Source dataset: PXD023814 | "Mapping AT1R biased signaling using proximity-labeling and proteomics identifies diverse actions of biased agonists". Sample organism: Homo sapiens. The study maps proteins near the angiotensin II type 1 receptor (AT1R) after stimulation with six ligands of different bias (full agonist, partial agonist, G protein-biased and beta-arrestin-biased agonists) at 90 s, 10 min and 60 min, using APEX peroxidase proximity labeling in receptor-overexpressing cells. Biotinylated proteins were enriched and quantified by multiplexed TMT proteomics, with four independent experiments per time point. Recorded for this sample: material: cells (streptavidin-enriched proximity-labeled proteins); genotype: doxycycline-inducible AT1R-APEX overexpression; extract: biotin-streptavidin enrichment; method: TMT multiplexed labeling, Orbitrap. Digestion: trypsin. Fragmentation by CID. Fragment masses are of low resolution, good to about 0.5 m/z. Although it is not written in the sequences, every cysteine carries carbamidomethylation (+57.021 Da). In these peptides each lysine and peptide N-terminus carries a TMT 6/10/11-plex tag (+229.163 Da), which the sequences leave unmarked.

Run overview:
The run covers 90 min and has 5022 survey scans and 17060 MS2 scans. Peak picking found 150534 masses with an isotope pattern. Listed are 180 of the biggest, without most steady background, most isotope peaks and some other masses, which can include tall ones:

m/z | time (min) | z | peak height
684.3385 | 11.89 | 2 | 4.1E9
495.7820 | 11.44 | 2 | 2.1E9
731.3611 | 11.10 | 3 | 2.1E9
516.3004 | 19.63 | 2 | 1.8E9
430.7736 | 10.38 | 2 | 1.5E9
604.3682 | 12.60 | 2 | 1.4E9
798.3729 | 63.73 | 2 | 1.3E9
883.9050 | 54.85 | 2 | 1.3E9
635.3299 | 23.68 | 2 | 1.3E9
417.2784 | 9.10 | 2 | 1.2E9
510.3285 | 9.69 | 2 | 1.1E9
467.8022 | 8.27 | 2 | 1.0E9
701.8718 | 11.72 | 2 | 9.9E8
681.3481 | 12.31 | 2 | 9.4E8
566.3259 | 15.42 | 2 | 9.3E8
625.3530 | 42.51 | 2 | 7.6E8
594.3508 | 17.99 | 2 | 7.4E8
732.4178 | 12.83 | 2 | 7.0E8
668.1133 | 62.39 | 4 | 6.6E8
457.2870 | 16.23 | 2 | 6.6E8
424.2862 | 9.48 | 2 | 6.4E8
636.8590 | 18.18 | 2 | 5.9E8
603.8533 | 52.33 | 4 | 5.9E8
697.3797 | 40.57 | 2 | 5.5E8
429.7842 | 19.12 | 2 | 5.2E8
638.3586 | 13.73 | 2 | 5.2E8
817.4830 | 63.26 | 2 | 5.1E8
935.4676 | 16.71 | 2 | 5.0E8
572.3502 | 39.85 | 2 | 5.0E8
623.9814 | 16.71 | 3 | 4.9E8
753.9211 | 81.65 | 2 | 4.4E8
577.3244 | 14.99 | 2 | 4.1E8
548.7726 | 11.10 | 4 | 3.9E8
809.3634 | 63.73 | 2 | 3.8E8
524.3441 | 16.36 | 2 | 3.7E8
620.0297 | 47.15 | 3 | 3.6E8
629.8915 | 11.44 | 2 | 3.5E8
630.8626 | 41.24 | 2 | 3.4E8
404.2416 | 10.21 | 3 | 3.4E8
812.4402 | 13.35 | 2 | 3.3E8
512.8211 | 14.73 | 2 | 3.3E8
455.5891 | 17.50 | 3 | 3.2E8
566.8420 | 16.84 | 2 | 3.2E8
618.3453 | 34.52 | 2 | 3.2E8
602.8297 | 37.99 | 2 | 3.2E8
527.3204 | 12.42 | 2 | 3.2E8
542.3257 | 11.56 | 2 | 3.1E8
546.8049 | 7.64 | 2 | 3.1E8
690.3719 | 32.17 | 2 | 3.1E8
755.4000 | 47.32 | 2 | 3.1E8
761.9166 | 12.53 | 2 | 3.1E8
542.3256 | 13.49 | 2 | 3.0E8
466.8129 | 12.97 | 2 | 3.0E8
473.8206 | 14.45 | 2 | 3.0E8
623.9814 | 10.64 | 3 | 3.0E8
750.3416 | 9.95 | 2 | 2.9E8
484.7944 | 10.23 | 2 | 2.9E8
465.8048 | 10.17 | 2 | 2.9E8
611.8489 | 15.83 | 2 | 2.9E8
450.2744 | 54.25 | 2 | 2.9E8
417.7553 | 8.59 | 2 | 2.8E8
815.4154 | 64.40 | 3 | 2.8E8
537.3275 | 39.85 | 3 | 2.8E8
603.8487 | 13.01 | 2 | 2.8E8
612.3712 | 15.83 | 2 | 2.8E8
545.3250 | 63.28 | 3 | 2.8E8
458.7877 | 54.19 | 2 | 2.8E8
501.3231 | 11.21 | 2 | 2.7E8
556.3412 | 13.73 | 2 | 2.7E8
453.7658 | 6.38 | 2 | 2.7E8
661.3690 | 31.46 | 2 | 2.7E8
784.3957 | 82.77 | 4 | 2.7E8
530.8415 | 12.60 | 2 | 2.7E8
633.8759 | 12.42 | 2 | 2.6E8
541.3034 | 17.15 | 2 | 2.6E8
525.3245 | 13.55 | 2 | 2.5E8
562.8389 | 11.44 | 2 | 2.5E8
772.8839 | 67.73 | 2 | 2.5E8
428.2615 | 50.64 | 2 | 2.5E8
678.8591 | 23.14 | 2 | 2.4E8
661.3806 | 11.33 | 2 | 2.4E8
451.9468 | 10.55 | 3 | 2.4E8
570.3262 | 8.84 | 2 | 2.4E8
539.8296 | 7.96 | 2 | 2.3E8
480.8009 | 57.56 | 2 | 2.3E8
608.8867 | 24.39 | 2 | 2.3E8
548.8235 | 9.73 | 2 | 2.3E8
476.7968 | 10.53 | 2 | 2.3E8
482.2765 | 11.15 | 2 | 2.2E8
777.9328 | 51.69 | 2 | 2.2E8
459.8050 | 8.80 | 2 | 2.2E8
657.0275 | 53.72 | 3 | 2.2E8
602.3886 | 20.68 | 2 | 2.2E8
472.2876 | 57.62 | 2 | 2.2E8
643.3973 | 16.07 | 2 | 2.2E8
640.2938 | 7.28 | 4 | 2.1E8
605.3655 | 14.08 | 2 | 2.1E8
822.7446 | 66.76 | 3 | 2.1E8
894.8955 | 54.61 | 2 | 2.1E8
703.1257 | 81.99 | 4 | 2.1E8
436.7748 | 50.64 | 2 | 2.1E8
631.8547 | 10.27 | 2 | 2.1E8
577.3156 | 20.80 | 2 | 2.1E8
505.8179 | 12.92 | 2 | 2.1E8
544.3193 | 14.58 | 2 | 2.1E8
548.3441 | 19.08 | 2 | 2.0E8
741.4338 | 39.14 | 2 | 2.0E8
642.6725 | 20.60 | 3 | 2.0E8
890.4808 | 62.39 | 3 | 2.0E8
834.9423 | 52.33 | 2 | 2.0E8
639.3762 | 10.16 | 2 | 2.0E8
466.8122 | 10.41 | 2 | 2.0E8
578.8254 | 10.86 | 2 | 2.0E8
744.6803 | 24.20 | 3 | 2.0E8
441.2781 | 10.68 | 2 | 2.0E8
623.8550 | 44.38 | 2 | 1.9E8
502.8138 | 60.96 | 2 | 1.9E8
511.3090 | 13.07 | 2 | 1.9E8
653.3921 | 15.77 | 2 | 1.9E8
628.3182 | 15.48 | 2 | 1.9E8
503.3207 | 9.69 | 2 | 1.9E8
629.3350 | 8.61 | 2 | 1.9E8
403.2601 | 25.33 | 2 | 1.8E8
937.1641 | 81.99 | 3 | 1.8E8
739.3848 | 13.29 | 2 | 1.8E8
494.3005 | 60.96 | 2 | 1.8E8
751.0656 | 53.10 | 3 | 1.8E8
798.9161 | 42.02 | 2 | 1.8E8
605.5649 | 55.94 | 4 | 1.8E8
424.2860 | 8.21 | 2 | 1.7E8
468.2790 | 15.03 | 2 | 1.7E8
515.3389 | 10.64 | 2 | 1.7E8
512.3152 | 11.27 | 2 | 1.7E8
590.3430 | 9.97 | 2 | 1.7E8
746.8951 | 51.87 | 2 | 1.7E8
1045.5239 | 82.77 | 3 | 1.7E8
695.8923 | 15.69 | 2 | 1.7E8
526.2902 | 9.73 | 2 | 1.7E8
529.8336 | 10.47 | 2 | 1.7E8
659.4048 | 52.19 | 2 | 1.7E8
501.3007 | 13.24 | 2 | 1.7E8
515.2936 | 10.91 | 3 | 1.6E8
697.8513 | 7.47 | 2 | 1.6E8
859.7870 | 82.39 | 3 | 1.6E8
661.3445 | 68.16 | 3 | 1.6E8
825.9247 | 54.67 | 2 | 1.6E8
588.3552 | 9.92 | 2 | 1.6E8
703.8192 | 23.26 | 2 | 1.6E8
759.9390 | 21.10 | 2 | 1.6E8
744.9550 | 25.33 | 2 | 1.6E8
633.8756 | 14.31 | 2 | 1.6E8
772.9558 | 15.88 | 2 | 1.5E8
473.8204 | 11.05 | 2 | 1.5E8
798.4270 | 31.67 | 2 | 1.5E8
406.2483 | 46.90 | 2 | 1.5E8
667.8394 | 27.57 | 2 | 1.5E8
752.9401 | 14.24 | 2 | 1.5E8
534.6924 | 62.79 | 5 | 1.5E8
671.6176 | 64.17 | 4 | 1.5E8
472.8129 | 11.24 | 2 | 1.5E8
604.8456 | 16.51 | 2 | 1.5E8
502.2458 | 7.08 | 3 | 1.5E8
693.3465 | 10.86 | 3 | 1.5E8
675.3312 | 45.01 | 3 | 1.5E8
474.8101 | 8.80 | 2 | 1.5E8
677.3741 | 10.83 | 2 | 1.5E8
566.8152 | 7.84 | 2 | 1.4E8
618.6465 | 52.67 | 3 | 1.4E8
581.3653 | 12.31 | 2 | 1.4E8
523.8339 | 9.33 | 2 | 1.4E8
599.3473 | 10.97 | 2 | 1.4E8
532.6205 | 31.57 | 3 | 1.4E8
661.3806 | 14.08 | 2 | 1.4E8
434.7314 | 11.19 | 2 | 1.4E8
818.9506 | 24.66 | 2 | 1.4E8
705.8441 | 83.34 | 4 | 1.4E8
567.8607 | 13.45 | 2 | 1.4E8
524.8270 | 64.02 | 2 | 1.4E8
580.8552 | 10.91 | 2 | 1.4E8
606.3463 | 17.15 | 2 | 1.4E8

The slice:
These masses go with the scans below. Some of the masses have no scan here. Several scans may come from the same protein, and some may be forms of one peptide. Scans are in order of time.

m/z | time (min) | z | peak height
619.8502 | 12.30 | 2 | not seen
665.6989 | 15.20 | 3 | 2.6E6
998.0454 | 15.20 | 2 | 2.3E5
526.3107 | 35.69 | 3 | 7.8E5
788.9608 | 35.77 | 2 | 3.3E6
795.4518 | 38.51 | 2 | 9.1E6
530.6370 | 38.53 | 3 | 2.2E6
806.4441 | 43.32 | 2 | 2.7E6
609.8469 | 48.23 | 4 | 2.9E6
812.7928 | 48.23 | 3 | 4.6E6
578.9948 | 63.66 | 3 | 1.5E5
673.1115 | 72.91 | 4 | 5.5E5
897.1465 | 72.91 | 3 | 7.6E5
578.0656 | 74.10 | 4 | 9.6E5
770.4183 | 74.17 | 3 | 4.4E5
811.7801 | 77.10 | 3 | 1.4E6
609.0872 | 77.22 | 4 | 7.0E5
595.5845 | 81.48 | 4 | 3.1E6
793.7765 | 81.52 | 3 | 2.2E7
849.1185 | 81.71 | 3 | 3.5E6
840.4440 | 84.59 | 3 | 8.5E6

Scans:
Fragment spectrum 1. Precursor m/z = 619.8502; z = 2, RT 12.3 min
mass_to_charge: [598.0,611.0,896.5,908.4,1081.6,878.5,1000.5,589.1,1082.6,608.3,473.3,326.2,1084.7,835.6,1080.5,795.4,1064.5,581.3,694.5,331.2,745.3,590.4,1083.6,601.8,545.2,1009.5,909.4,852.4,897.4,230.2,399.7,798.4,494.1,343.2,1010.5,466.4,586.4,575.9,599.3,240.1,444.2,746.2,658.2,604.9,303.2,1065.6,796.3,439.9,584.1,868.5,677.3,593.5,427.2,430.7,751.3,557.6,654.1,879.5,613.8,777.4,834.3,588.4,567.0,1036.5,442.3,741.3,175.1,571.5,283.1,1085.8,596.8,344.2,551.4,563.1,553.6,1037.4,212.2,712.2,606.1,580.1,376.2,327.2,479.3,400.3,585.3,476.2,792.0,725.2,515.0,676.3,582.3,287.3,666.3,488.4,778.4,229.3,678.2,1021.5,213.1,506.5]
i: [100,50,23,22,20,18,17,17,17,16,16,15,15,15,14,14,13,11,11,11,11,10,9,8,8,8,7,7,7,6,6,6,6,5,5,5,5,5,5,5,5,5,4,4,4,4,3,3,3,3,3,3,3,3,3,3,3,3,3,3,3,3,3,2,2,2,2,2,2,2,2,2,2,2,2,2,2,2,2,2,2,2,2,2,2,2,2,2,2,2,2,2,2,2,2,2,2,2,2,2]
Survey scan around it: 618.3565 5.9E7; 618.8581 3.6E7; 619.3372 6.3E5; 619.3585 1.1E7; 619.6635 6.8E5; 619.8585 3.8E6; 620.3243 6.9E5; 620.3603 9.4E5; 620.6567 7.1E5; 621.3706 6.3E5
Interpretation: TYSLTTPAR
Certainty: 0.99
From: Insulin receptor substrate 2 (IRS2, Q9Y4H2)
Fragment assignments: y1 175.1 | a1 303.2 | y3-NH3 326.2 | b1 331.2 | y3 343.2 | y4-NH3 427.2 | y4 444.2 | a2 466.4 | b3 581.3 | b3 M+1 582.3 | precursor-H2O++ 611.0 | b4 694.5 | y7 745.3 | y7 M+1 746.2 | b5-H2O 777.4 | b5-H2O M+1 778.4 | b5 795.4 | b5 M+1 796.3 | a6 868.5 | b6-H2O 878.5 | b6-H2O M+1 879.5 | b6 896.5 | b6 M+1 897.4 | y8 908.4 | y8 M+1 909.4 | b8 1064.5 | b8 M+1 1065.6

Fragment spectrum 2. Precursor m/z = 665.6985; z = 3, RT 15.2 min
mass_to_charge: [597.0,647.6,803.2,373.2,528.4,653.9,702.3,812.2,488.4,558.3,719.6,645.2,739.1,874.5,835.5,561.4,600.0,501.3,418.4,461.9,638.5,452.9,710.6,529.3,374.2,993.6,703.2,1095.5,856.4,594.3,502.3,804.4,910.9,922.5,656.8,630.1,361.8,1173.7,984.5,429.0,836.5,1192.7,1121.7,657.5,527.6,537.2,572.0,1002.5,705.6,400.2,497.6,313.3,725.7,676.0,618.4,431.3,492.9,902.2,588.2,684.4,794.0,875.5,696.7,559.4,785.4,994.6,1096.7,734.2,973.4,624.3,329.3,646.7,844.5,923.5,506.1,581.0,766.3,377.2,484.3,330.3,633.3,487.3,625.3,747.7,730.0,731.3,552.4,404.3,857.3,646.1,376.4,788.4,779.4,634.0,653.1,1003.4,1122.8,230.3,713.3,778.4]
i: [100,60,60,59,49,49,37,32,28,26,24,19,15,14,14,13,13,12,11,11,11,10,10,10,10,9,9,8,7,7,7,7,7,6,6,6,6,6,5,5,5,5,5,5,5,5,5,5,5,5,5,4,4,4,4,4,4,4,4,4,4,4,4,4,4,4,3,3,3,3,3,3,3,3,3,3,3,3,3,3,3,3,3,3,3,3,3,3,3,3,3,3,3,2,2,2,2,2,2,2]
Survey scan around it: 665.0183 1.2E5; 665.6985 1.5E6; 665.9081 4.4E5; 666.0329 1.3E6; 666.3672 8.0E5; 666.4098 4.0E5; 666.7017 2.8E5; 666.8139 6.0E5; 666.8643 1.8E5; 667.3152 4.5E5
Interpretation: VAQPPLSAQATGSGQPTR
Certainty: 0.99
From: E3 ubiquitin-protein ligase ZNF598 (ZNF598, Q86UK7)
Fragment assignments: b1 329.3 | y3 373.2 | y3 M+1 374.2 | b2 400.2 | b6++ 418.4 | b7++ 461.9 | y4-NH3 484.3 | y4 501.3 | b3 528.4 | b3 M+1 529.3 | y5 558.3 | y5 M+1 559.4 | b9++ 561.4 | b10++ 597.0 | b11-H2O++ 638.5 | y6 645.2 | y6 M+1 646.1 | b11++ 647.6 | y7-H2O 684.4 | y7 702.3 | y7 M+1 703.2 | b13-H2O++ 710.6 | b13++ 719.6 | b14-H2O++ 739.1 | y8-H2O 785.4 | b15-H2O++ 803.2 | b15++ 812.2 | b6 835.5 | b6 M+1 836.5 | y9 874.5 | y9 M+1 875.5 | b7 922.5 | b7 M+1 923.5 | b8 993.6 | b8 M+1 994.6 | y10 1002.5 | y10 M+1 1003.4 | b9 1121.7 | b9 M+1 1122.8 | b10 1192.7

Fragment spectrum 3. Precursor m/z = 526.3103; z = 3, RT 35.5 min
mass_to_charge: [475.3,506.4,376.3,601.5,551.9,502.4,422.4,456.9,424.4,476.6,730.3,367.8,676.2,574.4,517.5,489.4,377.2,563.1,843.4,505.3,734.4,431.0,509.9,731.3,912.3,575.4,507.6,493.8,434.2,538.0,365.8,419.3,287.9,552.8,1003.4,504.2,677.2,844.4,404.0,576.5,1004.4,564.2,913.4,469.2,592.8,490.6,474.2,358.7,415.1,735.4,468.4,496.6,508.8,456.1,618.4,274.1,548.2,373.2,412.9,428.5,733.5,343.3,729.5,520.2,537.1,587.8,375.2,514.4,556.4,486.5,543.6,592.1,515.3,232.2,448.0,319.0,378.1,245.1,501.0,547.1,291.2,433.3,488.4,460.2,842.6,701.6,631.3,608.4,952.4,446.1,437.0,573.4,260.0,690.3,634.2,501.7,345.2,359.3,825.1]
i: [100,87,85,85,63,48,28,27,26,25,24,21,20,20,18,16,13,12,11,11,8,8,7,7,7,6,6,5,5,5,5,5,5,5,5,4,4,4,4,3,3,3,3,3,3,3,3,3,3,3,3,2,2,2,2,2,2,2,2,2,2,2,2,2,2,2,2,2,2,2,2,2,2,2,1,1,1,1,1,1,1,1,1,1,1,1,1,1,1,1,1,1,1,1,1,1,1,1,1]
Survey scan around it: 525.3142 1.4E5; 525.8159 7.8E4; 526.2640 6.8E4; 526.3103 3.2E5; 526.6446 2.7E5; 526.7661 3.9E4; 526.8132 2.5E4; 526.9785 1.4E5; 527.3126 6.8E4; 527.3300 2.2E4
Interpretation: TNEGVLCVVK
Certainty: 0.99
From: Desmocollin-2 (DSC2, Q02487) (or a close relative)
Fragment assignments: b5++ 365.8 | y4++ 367.8 | y1 376.3 | y1 M+1 377.2 | b6++ 422.4 | y5++ 424.4 | y2 475.3 | y7++ or b7++ 502.4 | b8++ 551.9 | y3 574.4 | y3 M+1 575.4 | b9++ 601.5 | b5 730.3 | b5 M+1 731.3 | y4 734.4 | y4 M+1 735.4 | b6 843.4 | b6 M+1 844.4 | b7 1003.4 | b7 M+1 1004.4

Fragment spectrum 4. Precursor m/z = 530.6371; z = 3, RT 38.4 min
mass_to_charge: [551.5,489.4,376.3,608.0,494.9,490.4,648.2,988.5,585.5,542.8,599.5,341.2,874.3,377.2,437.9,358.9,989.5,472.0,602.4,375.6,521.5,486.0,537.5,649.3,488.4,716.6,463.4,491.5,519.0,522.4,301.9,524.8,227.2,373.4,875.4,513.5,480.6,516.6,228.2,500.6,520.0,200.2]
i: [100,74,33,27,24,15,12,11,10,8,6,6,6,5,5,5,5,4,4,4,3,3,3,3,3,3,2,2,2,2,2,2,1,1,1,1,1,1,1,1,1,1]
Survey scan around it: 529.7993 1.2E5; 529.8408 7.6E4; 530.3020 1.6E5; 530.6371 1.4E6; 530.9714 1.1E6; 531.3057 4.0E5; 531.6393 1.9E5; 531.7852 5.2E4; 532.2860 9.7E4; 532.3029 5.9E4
Interpretation: MATDPENIIK
Certainty: 0.99
From: Synaptophysin (SYP, P08247)
Fragment assignments: y4++ 358.9 | y1 376.3 | y1 M+1 377.2 | b6++ 437.9 | y6++ 472.0 | y2 489.4 | y2 M+1 490.4 | b7++ 494.9 | b8++ 551.5 | y3-NH3 585.5 | y3 602.4 | b9++ 608.0 | b4 648.2 | b4 M+1 649.3 | b6 874.3 | b6 M+1 875.4 | b7 988.5 | b7 M+1 989.5

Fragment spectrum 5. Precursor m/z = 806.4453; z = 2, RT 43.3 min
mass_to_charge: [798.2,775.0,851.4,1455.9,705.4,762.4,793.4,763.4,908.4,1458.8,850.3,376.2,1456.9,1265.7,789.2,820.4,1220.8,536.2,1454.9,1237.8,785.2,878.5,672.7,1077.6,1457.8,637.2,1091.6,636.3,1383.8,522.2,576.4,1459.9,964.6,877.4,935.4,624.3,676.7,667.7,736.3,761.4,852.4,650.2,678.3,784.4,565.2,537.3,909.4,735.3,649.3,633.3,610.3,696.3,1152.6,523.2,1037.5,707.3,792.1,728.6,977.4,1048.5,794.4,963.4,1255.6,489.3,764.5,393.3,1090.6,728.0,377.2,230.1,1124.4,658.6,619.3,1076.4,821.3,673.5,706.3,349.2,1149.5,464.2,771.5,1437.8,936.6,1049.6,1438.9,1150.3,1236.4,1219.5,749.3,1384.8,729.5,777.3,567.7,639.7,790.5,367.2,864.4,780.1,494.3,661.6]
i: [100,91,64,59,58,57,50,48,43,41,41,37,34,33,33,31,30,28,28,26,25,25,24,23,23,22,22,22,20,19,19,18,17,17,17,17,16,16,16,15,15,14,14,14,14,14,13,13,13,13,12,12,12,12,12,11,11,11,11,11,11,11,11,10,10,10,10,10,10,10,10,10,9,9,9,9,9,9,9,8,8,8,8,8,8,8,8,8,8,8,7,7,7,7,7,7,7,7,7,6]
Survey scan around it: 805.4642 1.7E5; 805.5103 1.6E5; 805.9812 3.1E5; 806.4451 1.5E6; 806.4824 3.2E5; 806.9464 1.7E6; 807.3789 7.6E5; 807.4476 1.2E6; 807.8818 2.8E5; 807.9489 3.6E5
Interpretation: YENVDLLCK
Certainty: 0.99
From: Protein diaphanous homolog 3 (DIAPH3, Q9NSV4)
Fragment assignments: y1 376.2 | y1 M+1 377.2 | b1 393.3 | a2 494.3 | b2 522.2 | y2 536.2 | y8++ 610.3 | b3-NH3 619.3 | b3 636.3 | y3 649.3 | b4 735.3 | y4 762.4 | b5 850.3 | y5 877.4 | b6 963.4 | b7 1076.4 | y7 1090.6 | b8 1236.4

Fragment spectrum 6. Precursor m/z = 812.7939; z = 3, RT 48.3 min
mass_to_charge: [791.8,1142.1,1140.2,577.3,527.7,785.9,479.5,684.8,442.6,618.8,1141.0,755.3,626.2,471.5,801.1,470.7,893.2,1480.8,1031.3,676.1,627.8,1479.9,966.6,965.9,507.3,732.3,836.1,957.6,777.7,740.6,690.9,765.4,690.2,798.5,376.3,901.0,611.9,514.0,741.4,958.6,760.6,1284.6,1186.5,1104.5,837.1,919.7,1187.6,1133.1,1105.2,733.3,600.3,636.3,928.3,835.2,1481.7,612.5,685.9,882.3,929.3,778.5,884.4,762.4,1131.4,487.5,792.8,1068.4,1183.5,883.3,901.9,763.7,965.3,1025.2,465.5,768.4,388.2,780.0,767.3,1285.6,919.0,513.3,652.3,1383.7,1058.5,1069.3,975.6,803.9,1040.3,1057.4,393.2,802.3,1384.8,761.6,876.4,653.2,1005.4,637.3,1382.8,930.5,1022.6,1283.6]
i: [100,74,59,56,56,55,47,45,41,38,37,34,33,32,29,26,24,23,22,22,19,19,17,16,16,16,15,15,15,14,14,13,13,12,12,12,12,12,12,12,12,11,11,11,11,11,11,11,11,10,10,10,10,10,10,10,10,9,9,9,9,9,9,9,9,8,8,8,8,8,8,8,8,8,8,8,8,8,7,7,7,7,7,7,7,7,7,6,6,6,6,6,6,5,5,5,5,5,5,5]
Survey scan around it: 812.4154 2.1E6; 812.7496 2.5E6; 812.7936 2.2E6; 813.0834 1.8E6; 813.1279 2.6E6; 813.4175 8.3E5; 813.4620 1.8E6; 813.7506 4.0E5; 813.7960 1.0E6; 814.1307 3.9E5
Interpretation: GTVIKPPVEEYEEMK
Certainty: 0.99
From: Ankycorbin (RAI14, Q9P0K7)
Fragment assignments: y1 376.3 | b2 388.2 | b5++ 479.5 | y2 507.3 | b6++ 527.7 | b4 600.3 | b8++ 626.2 | y3 636.3 | y3 M+1 637.3 | b9++ 690.9 | y10++ 740.6 | b10++ 755.3 | y4 765.4 | b12++ 901.0 | y11++ 919.0 | y5 928.3 | b5 957.6 | b5 M+1 958.6 | b13++ 965.9 | y12++ 975.6 | y13++ 1025.2 | b14++ 1031.3 | y6 1057.4 | y7 1186.5 | y9 1382.8 | y10 1479.9

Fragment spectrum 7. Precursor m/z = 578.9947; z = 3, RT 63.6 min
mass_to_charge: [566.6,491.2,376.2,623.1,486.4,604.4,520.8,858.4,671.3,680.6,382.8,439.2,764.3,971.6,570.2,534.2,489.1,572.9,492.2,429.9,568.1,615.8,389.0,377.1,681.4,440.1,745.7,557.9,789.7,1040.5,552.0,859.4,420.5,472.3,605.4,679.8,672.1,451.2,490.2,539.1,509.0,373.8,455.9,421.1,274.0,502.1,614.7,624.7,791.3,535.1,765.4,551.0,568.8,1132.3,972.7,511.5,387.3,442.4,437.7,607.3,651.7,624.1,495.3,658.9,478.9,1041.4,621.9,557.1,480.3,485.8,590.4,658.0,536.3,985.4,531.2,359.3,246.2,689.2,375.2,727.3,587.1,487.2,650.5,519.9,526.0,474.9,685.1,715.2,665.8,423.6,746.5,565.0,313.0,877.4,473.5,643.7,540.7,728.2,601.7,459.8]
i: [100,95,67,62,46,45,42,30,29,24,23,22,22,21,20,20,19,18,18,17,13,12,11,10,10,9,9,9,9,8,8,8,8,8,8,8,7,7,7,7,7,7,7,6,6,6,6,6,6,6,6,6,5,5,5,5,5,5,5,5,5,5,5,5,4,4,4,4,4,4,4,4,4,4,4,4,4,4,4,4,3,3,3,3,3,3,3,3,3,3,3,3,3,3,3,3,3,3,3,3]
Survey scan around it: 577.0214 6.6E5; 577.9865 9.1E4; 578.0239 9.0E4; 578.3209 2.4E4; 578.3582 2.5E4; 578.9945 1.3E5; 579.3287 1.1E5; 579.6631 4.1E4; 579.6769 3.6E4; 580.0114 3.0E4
Interpretation: LEDASILCLDK
Certainty: 0.99
From: Guanylate cyclase soluble subunit alpha-1 (GUCY1A1, Q02108)
Fragment assignments: y1 376.2 | y1 M+1 377.1 | y4++ 382.8 | b6++ 429.9 | y5++ 439.2 | b2 472.3 | b7++ 486.4 | y2 491.2 | y2 M+1 492.2 | b8++ 566.6 | b3-NH3 570.2 | y3 604.4 | y3 M+1 605.4 | b9++ 623.1 | b10-H2O++ 671.3 | b10++ 680.6 | y4 764.3 | y4 M+1 765.4 | b6 858.4 | b6 M+1 859.4 | y5 877.4 | b7 971.6 | b7 M+1 972.7

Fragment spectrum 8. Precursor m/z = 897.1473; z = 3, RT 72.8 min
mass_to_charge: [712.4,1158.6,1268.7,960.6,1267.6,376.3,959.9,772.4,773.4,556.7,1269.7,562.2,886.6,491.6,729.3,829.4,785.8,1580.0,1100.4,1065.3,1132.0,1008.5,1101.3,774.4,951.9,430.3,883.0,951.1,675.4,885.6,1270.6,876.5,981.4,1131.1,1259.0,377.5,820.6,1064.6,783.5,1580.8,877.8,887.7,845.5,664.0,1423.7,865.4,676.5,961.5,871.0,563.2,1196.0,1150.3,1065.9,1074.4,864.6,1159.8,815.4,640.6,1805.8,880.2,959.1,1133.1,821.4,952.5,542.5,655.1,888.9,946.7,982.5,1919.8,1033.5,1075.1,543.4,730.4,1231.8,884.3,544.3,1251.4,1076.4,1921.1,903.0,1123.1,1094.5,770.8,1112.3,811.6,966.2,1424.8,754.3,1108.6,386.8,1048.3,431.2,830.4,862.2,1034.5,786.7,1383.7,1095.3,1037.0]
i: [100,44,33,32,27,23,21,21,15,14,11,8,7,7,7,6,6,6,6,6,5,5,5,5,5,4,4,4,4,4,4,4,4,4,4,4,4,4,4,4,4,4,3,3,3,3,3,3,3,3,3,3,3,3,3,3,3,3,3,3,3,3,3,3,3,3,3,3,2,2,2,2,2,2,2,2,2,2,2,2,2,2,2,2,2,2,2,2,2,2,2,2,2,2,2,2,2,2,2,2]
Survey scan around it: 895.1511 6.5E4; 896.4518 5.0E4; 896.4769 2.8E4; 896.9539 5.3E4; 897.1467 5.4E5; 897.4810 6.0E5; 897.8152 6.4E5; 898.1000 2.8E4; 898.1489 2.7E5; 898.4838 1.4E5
Interpretation: AELGERPEPVDFSFNPLADK
Certainty: 0.99
From: Phospholipid-transporting ATPase ID (ATP8B2, P98198)
Fragment assignments: y1 376.3 | b2 430.3 | b8++ 556.7 | y3 562.2 | y3 M+1 563.2 | y4 675.4 | b11++ 712.4 | b5 729.3 | b5 M+1 730.4 | y5 772.4 | b6 885.6 | y6 886.6 | y6 M+1 887.7 | b15++ 959.9 | y7 1033.5 | y7 M+1 1034.5 | b17++ 1064.6 | b8-NH3 1094.5 | y9 1267.6

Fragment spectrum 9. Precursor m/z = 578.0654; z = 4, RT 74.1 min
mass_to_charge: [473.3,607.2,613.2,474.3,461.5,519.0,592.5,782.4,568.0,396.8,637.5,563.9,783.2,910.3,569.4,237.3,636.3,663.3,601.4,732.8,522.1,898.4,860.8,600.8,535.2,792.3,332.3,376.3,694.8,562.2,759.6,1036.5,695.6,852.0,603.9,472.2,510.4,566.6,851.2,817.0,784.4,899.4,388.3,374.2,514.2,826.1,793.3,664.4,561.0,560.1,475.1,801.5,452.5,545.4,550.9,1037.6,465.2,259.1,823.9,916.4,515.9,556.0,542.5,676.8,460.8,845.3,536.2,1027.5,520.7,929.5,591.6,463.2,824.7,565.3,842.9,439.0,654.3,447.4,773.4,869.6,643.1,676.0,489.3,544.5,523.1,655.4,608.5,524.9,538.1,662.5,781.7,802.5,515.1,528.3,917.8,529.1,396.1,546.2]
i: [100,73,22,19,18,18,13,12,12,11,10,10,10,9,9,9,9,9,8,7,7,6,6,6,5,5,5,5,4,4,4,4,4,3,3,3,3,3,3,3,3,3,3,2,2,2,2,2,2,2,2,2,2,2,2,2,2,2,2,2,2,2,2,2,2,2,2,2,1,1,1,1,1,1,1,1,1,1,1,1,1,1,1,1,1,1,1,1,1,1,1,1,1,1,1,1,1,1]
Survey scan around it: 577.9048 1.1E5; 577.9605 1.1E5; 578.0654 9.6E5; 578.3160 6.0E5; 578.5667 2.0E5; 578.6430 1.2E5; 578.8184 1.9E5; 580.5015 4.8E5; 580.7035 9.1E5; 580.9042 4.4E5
Interpretation: SAFQEEDFPALVSSVPK
Certainty: 0.99
From: E3 ubiquitin-protein ligase ZNF598 (ZNF598, Q86UK7)
Fragment assignments: y2++ 237.3 | y1 376.3 | b2 388.3 | b5++ 396.8 | b6++ 461.5 | y2 473.3 | y2 M+1 474.3 | b3 535.2 | b3 M+1 536.2 | y9++ 563.9 | b8++ 592.5 | y10++ 637.5 | b4 663.3 | b4 M+1 664.4 | y11++ 694.8 | b11++ 732.8 | y12++ 759.6 | b12++ 782.4 | b5 792.3 | b5 M+1 793.3 | b7 1036.5 | b7 M+1 1037.6

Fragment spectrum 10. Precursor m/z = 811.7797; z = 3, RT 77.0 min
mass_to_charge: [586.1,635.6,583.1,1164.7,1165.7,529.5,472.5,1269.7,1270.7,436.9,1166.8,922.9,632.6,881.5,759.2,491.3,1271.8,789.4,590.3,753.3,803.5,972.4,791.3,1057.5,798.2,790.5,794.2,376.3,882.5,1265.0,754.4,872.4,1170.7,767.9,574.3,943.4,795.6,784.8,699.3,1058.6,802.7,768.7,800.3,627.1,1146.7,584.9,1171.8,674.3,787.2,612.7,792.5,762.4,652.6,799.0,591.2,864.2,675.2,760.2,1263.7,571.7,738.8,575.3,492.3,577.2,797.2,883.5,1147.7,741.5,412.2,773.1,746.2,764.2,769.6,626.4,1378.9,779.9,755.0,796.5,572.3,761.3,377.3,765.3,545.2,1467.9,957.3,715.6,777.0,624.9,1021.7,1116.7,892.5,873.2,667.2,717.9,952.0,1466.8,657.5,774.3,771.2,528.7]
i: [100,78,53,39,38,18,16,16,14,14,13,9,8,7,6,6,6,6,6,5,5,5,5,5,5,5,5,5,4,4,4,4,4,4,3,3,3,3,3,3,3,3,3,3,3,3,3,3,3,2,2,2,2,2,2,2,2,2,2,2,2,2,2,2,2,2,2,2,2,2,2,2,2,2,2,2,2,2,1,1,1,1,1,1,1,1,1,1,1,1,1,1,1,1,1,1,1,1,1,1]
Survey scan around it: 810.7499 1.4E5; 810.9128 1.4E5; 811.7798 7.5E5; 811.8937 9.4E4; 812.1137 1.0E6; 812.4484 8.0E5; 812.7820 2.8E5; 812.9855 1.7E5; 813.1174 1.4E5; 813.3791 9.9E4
Interpretation: SPTDEIANLVPSVQYVDK
Certainty: 0.99
From: Adenylate cyclase type 9 (ADCY9, O60503)
Fragment assignments: y1 376.3 | y1 M+1 377.3 | b6++ 436.9 | b7++ 472.5 | y2 491.3 | y2 M+1 492.3 | b8++ 529.5 | y8++ 583.1 | b9++ 586.1 | y3 590.3 | y3 M+1 591.2 | y9++ 632.6 | b10++ 635.6 | y4 753.3 | b13-H2O++ 767.9 | b6 872.4 | b6 M+1 873.2 | y5 881.5 | y5 M+1 882.5 | b15++ 922.9 | b7 943.4 | b8 1057.5 | b8 M+1 1058.6 | y8-H2O 1146.7 | y8-H2O M+1 1147.7 | y8 1164.7 | b9 1170.7 | b9 M+1 1171.8 | y9 1263.7 | b10 1269.7 | b10 M+1 1270.7

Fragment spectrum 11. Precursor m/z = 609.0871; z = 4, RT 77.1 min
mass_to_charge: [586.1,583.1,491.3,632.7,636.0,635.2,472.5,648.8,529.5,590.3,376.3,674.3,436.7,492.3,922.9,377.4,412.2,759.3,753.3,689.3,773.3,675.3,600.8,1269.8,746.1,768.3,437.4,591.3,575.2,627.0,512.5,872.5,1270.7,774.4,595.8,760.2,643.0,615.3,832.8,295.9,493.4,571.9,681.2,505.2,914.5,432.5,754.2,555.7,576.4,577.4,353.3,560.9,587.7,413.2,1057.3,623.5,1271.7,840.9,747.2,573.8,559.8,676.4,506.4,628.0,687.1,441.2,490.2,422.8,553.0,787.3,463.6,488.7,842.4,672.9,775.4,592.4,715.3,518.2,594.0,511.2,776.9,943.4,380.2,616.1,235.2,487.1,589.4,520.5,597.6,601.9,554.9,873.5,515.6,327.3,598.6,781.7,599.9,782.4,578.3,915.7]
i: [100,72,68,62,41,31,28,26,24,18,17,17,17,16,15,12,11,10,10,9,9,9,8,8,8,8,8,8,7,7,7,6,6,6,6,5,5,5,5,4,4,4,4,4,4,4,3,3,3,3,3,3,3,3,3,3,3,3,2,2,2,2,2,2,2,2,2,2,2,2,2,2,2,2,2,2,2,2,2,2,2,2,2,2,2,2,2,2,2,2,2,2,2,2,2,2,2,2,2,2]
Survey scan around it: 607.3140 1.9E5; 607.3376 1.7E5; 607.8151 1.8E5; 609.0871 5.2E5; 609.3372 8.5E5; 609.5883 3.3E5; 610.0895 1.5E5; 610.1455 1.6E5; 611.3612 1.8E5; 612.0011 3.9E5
Same neutral mass as scan 10, in a different charge state and at about the same time. The peaks in common include that scan's b10++, b15++, y1, y2, y3, y4, y8++ and y9++.
Interpretation: SPTDEIANLVPSVQYVDK
Certainty: 0.99
From: Adenylate cyclase type 9 (ADCY9, O60503)
Fragment assignments: y1 376.3 | b6++ 436.7 | b7++ 472.5 | y2 491.3 | y2 M+1 492.3 | b8++ 529.5 | y8++ 583.1 | b9++ 586.1 | y3 590.3 | y3 M+1 591.3 | y9++ 632.7 | b10++ 635.2 | y10++ 689.3 | y11++ 746.1 | y4 753.3 | y4 M+1 754.2 | b5 759.3 | b5 M+1 760.2 | b14++ 840.9 | b6 872.5 | b6 M+1 873.5 | b15++ 922.9 | b10 1269.8 | b10 M+1 1270.7

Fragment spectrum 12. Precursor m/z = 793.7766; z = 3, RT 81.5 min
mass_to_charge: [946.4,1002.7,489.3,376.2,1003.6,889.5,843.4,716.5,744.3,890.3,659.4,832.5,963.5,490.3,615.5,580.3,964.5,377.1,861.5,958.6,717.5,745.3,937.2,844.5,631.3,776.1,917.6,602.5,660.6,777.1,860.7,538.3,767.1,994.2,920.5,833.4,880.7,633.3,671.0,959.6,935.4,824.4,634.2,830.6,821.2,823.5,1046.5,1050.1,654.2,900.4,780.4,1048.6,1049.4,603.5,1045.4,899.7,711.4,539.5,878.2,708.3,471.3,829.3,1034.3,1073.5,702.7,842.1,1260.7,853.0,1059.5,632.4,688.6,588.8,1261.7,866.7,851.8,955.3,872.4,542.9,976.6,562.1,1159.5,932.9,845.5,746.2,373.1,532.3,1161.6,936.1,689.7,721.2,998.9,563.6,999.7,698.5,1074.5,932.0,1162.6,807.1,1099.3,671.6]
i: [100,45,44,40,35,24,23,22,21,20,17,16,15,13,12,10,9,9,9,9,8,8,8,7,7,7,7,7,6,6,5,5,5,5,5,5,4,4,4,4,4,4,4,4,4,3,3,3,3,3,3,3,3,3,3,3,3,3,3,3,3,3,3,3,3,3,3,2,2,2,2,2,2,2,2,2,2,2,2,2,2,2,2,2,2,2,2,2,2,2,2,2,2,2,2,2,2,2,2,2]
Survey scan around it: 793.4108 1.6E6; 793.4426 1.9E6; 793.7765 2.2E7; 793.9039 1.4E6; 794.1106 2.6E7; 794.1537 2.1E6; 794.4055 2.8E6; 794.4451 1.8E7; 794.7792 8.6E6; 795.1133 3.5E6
Interpretation: STNVIVDSGGFDELGGLLK
Certainty: 0.99
From: Phosphatidylinositol-binding clathrin assembly protein (PICALM, Q13492)
Fragment assignments: y1 376.2 | y1 M+1 377.1 | y2 489.3 | y2 M+1 490.3 | b10++ 580.3 | b4 631.3 | b4 M+1 632.4 | y4 659.4 | y4 M+1 660.6 | y5 716.5 | y5 M+1 717.5 | b5 744.3 | b5 M+1 745.3 | b14++ 832.5 | b6 843.4 | b6 M+1 844.5 | b16++ 889.5 | b17++ 946.4 | y7 958.6 | y7 M+1 959.6 | b18++ 1002.7 | b8 1045.4 | y8 1073.5 | y8 M+1 1074.5 | b10 1159.5

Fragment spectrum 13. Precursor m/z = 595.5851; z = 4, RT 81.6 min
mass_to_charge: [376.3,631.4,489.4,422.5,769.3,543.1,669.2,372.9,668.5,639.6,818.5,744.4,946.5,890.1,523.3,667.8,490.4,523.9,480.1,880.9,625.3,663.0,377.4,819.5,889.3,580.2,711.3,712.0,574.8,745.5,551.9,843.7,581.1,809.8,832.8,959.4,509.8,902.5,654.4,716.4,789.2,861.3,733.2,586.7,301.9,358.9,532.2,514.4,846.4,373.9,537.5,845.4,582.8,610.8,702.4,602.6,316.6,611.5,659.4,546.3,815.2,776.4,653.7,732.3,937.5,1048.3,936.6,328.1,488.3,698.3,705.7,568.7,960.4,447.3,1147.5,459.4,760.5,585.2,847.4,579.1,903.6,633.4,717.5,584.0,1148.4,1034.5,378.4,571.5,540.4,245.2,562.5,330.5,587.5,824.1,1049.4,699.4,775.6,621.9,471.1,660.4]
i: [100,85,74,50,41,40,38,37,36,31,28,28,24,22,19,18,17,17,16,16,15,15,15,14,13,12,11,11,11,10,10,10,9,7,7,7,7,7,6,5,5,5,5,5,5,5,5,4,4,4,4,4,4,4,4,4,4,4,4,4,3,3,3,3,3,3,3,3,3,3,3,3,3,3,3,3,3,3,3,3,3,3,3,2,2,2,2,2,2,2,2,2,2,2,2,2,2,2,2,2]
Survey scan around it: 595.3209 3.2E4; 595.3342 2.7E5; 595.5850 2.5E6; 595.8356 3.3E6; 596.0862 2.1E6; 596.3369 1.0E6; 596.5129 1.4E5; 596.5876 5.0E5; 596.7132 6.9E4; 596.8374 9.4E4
Same neutral mass as scan 12, in a different charge state and at about the same time. The peaks in common include scan 12's b4, b5, b6, b10++, b16++, b17++, y1 and y2.
Interpretation: STNVIVDSGGFDELGGLLK
Certainty: 0.99
From: Phosphatidylinositol-binding clathrin assembly protein (PICALM, Q13492)
Fragment assignments: b5++ 372.9 | y1 376.3 | y1 M+1 377.4 | b6++ 422.5 | y7++ or b7++ 480.1 | y2 489.4 | y2 M+1 490.4 | b8++ 523.3 | b3 532.2 | b9-H2O++ 543.1 | b9++ 551.9 | b10++ 580.2 | b4 631.4 | y10++ 639.6 | y11++ 667.8 | b12++ or y12++ 711.3 | b5 744.4 | b5 M+1 745.5 | y13++ 769.3 | y14++ 818.5 | b6 843.7 | b16++ 889.3 | b17++ 946.5

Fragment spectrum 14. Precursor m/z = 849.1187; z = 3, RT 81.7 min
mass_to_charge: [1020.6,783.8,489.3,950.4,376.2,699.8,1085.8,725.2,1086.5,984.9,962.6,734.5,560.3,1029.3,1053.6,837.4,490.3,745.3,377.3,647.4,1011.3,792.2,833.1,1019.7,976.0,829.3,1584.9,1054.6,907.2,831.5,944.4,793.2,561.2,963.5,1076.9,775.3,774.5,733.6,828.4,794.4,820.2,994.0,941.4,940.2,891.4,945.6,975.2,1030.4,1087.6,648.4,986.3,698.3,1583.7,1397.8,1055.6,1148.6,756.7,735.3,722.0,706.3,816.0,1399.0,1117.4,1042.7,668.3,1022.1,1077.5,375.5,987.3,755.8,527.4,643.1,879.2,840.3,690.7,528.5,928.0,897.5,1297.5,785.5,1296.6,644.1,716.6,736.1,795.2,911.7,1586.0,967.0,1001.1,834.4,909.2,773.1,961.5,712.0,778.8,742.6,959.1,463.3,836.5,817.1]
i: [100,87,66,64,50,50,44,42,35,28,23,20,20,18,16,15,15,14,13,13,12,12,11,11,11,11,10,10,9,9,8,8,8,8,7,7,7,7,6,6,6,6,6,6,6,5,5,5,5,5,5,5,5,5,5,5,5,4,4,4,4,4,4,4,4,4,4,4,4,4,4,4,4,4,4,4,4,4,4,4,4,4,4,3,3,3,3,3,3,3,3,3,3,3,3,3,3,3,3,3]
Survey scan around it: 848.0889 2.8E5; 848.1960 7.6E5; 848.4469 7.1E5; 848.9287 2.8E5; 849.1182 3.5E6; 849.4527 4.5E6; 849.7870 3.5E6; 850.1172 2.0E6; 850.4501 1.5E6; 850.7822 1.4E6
Interpretation: VDDFSFIDQTSVLDSSALK
Certainty: 0.99
From: Uncharacterized protein KIAA1671 (KIAA1671, Q9BY89)
Fragment assignments: y1 376.2 | y1 M+1 377.3 | y2 489.3 | y2 M+1 490.3 | y3 560.3 | y3 M+1 561.2 | y4 647.4 | y4 M+1 648.4 | b10++ 699.8 | b4 706.3 | y5 734.5 | y5 M+1 735.3 | b12++ 792.2 | y6-H2O 831.5 | b15++ 950.4 | y7 962.6 | y7 M+1 963.5 | b17++ 1029.3 | b7 1053.6 | b7 M+1 1054.6 | b18++ 1085.8 | b9 1296.6 | b10 1397.8 | b10 M+1 1399.0 | b12 1583.7

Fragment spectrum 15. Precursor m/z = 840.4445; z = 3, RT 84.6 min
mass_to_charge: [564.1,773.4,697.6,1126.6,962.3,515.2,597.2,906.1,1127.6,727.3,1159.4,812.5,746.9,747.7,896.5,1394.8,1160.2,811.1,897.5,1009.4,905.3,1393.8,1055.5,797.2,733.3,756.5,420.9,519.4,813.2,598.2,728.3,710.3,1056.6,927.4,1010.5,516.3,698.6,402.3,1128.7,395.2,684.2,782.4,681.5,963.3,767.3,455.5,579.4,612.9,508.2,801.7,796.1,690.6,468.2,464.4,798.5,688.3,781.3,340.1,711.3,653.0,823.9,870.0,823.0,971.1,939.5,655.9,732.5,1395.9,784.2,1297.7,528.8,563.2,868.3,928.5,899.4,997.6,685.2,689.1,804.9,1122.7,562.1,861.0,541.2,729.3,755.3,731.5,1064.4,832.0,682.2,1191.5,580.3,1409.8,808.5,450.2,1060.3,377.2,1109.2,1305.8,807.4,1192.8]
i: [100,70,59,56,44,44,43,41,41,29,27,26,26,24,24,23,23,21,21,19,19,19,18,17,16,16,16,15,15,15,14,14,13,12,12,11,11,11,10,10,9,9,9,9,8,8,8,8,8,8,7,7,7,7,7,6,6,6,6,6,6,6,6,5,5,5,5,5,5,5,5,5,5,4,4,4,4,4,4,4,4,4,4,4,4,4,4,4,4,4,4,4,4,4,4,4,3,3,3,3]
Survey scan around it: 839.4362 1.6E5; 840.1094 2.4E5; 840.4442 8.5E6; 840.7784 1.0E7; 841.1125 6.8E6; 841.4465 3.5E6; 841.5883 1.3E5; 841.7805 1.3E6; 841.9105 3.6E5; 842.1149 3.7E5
Interpretation: GDIPDLSQAPSSLLDALEQHLA
Certainty: 0.99
From: Phosphatidylinositol-binding clathrin assembly protein (PICALM, Q13492)
Fragment assignments: y3 340.1 | b2 402.3 | b6++ 420.9 | y4-H2O 450.2 | y4 468.2 | b3 515.2 | b3 M+1 516.3 | y5 597.2 | y5 M+1 598.2 | b11++ 655.9 | y13++ 697.6 | y6 710.3 | y6 M+1 711.3 | b5 727.3 | b5 M+1 728.3 | y14++ 733.3 | b13-H2O++ 746.9 | y7 781.3 | y15++ 797.2 | b14++ or a6 812.5 | b15++ 870.0 | y8 or b16-H2O++ 896.5 | b16++ 905.3 | b7 927.4 | b7 M+1 928.5 | b17++ 962.3 | y9 1009.4 | y9 M+1 1010.5 | b8 1055.5 | b8 M+1 1056.6 | y10 1122.7 | b9 1126.6 | b9 M+1 1127.6 | b20++ 1159.4 | y13 1393.8

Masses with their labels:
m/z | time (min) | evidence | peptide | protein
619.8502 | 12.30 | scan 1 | TYSLTTPAR | IRS2
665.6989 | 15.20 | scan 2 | VAQPPLSAQATGSGQPTR | ZNF598
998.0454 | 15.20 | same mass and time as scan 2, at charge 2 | VAQPPLSAQATGSGQPTR | ZNF598
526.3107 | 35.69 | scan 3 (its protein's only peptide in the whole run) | TNEGVLCVVK | DSC2 (or a close relative) (rests on one peptide)
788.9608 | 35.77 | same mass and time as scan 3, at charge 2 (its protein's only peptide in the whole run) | TNEGVLCVVK | DSC2 (or a close relative) (rests on one peptide)
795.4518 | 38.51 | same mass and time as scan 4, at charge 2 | MATDPENIIK | SYP
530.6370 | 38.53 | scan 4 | MATDPENIIK | SYP
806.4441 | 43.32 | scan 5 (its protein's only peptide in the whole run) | YENVDLLCK | DIAPH3 (rests on one peptide)
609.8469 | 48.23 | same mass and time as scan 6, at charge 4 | GTVIKPPVEEYEEMK | RAI14
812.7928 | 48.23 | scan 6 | GTVIKPPVEEYEEMK | RAI14
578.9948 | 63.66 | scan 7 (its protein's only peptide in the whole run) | LEDASILCLDK | GUCY1A1 (rests on one peptide)
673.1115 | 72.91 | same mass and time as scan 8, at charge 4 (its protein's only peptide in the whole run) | AELGERPEPVDFSFNPLADK | ATP8B2 (rests on one peptide)
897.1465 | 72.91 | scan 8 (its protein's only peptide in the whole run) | AELGERPEPVDFSFNPLADK | ATP8B2 (rests on one peptide)
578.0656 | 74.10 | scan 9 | SAFQEEDFPALVSSVPK | ZNF598
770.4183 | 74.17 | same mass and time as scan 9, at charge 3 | SAFQEEDFPALVSSVPK | ZNF598
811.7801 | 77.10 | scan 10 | SPTDEIANLVPSVQYVDK | ADCY9
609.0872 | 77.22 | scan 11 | SPTDEIANLVPSVQYVDK | ADCY9
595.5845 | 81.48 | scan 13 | STNVIVDSGGFDELGGLLK | PICALM
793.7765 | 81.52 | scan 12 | STNVIVDSGGFDELGGLLK | PICALM
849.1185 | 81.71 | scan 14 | VDDFSFIDQTSVLDSSALK | KIAA1671
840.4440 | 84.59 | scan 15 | GDIPDLSQAPSSLLDALEQHLA | PICALM

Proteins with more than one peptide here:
- Scans 2 and 9: 2 peptides of E3 ubiquitin-protein ligase ZNF598 (ZNF598, Q86UK7). These scans cover residues 479-495 and 516-533 of its 904 residues.
- Scans 12, 13 and 15: 2 peptides of Phosphatidylinositol-binding clathrin assembly protein (PICALM, Q13492). These scans cover residues 262-283 and 497-515 of its 652 residues.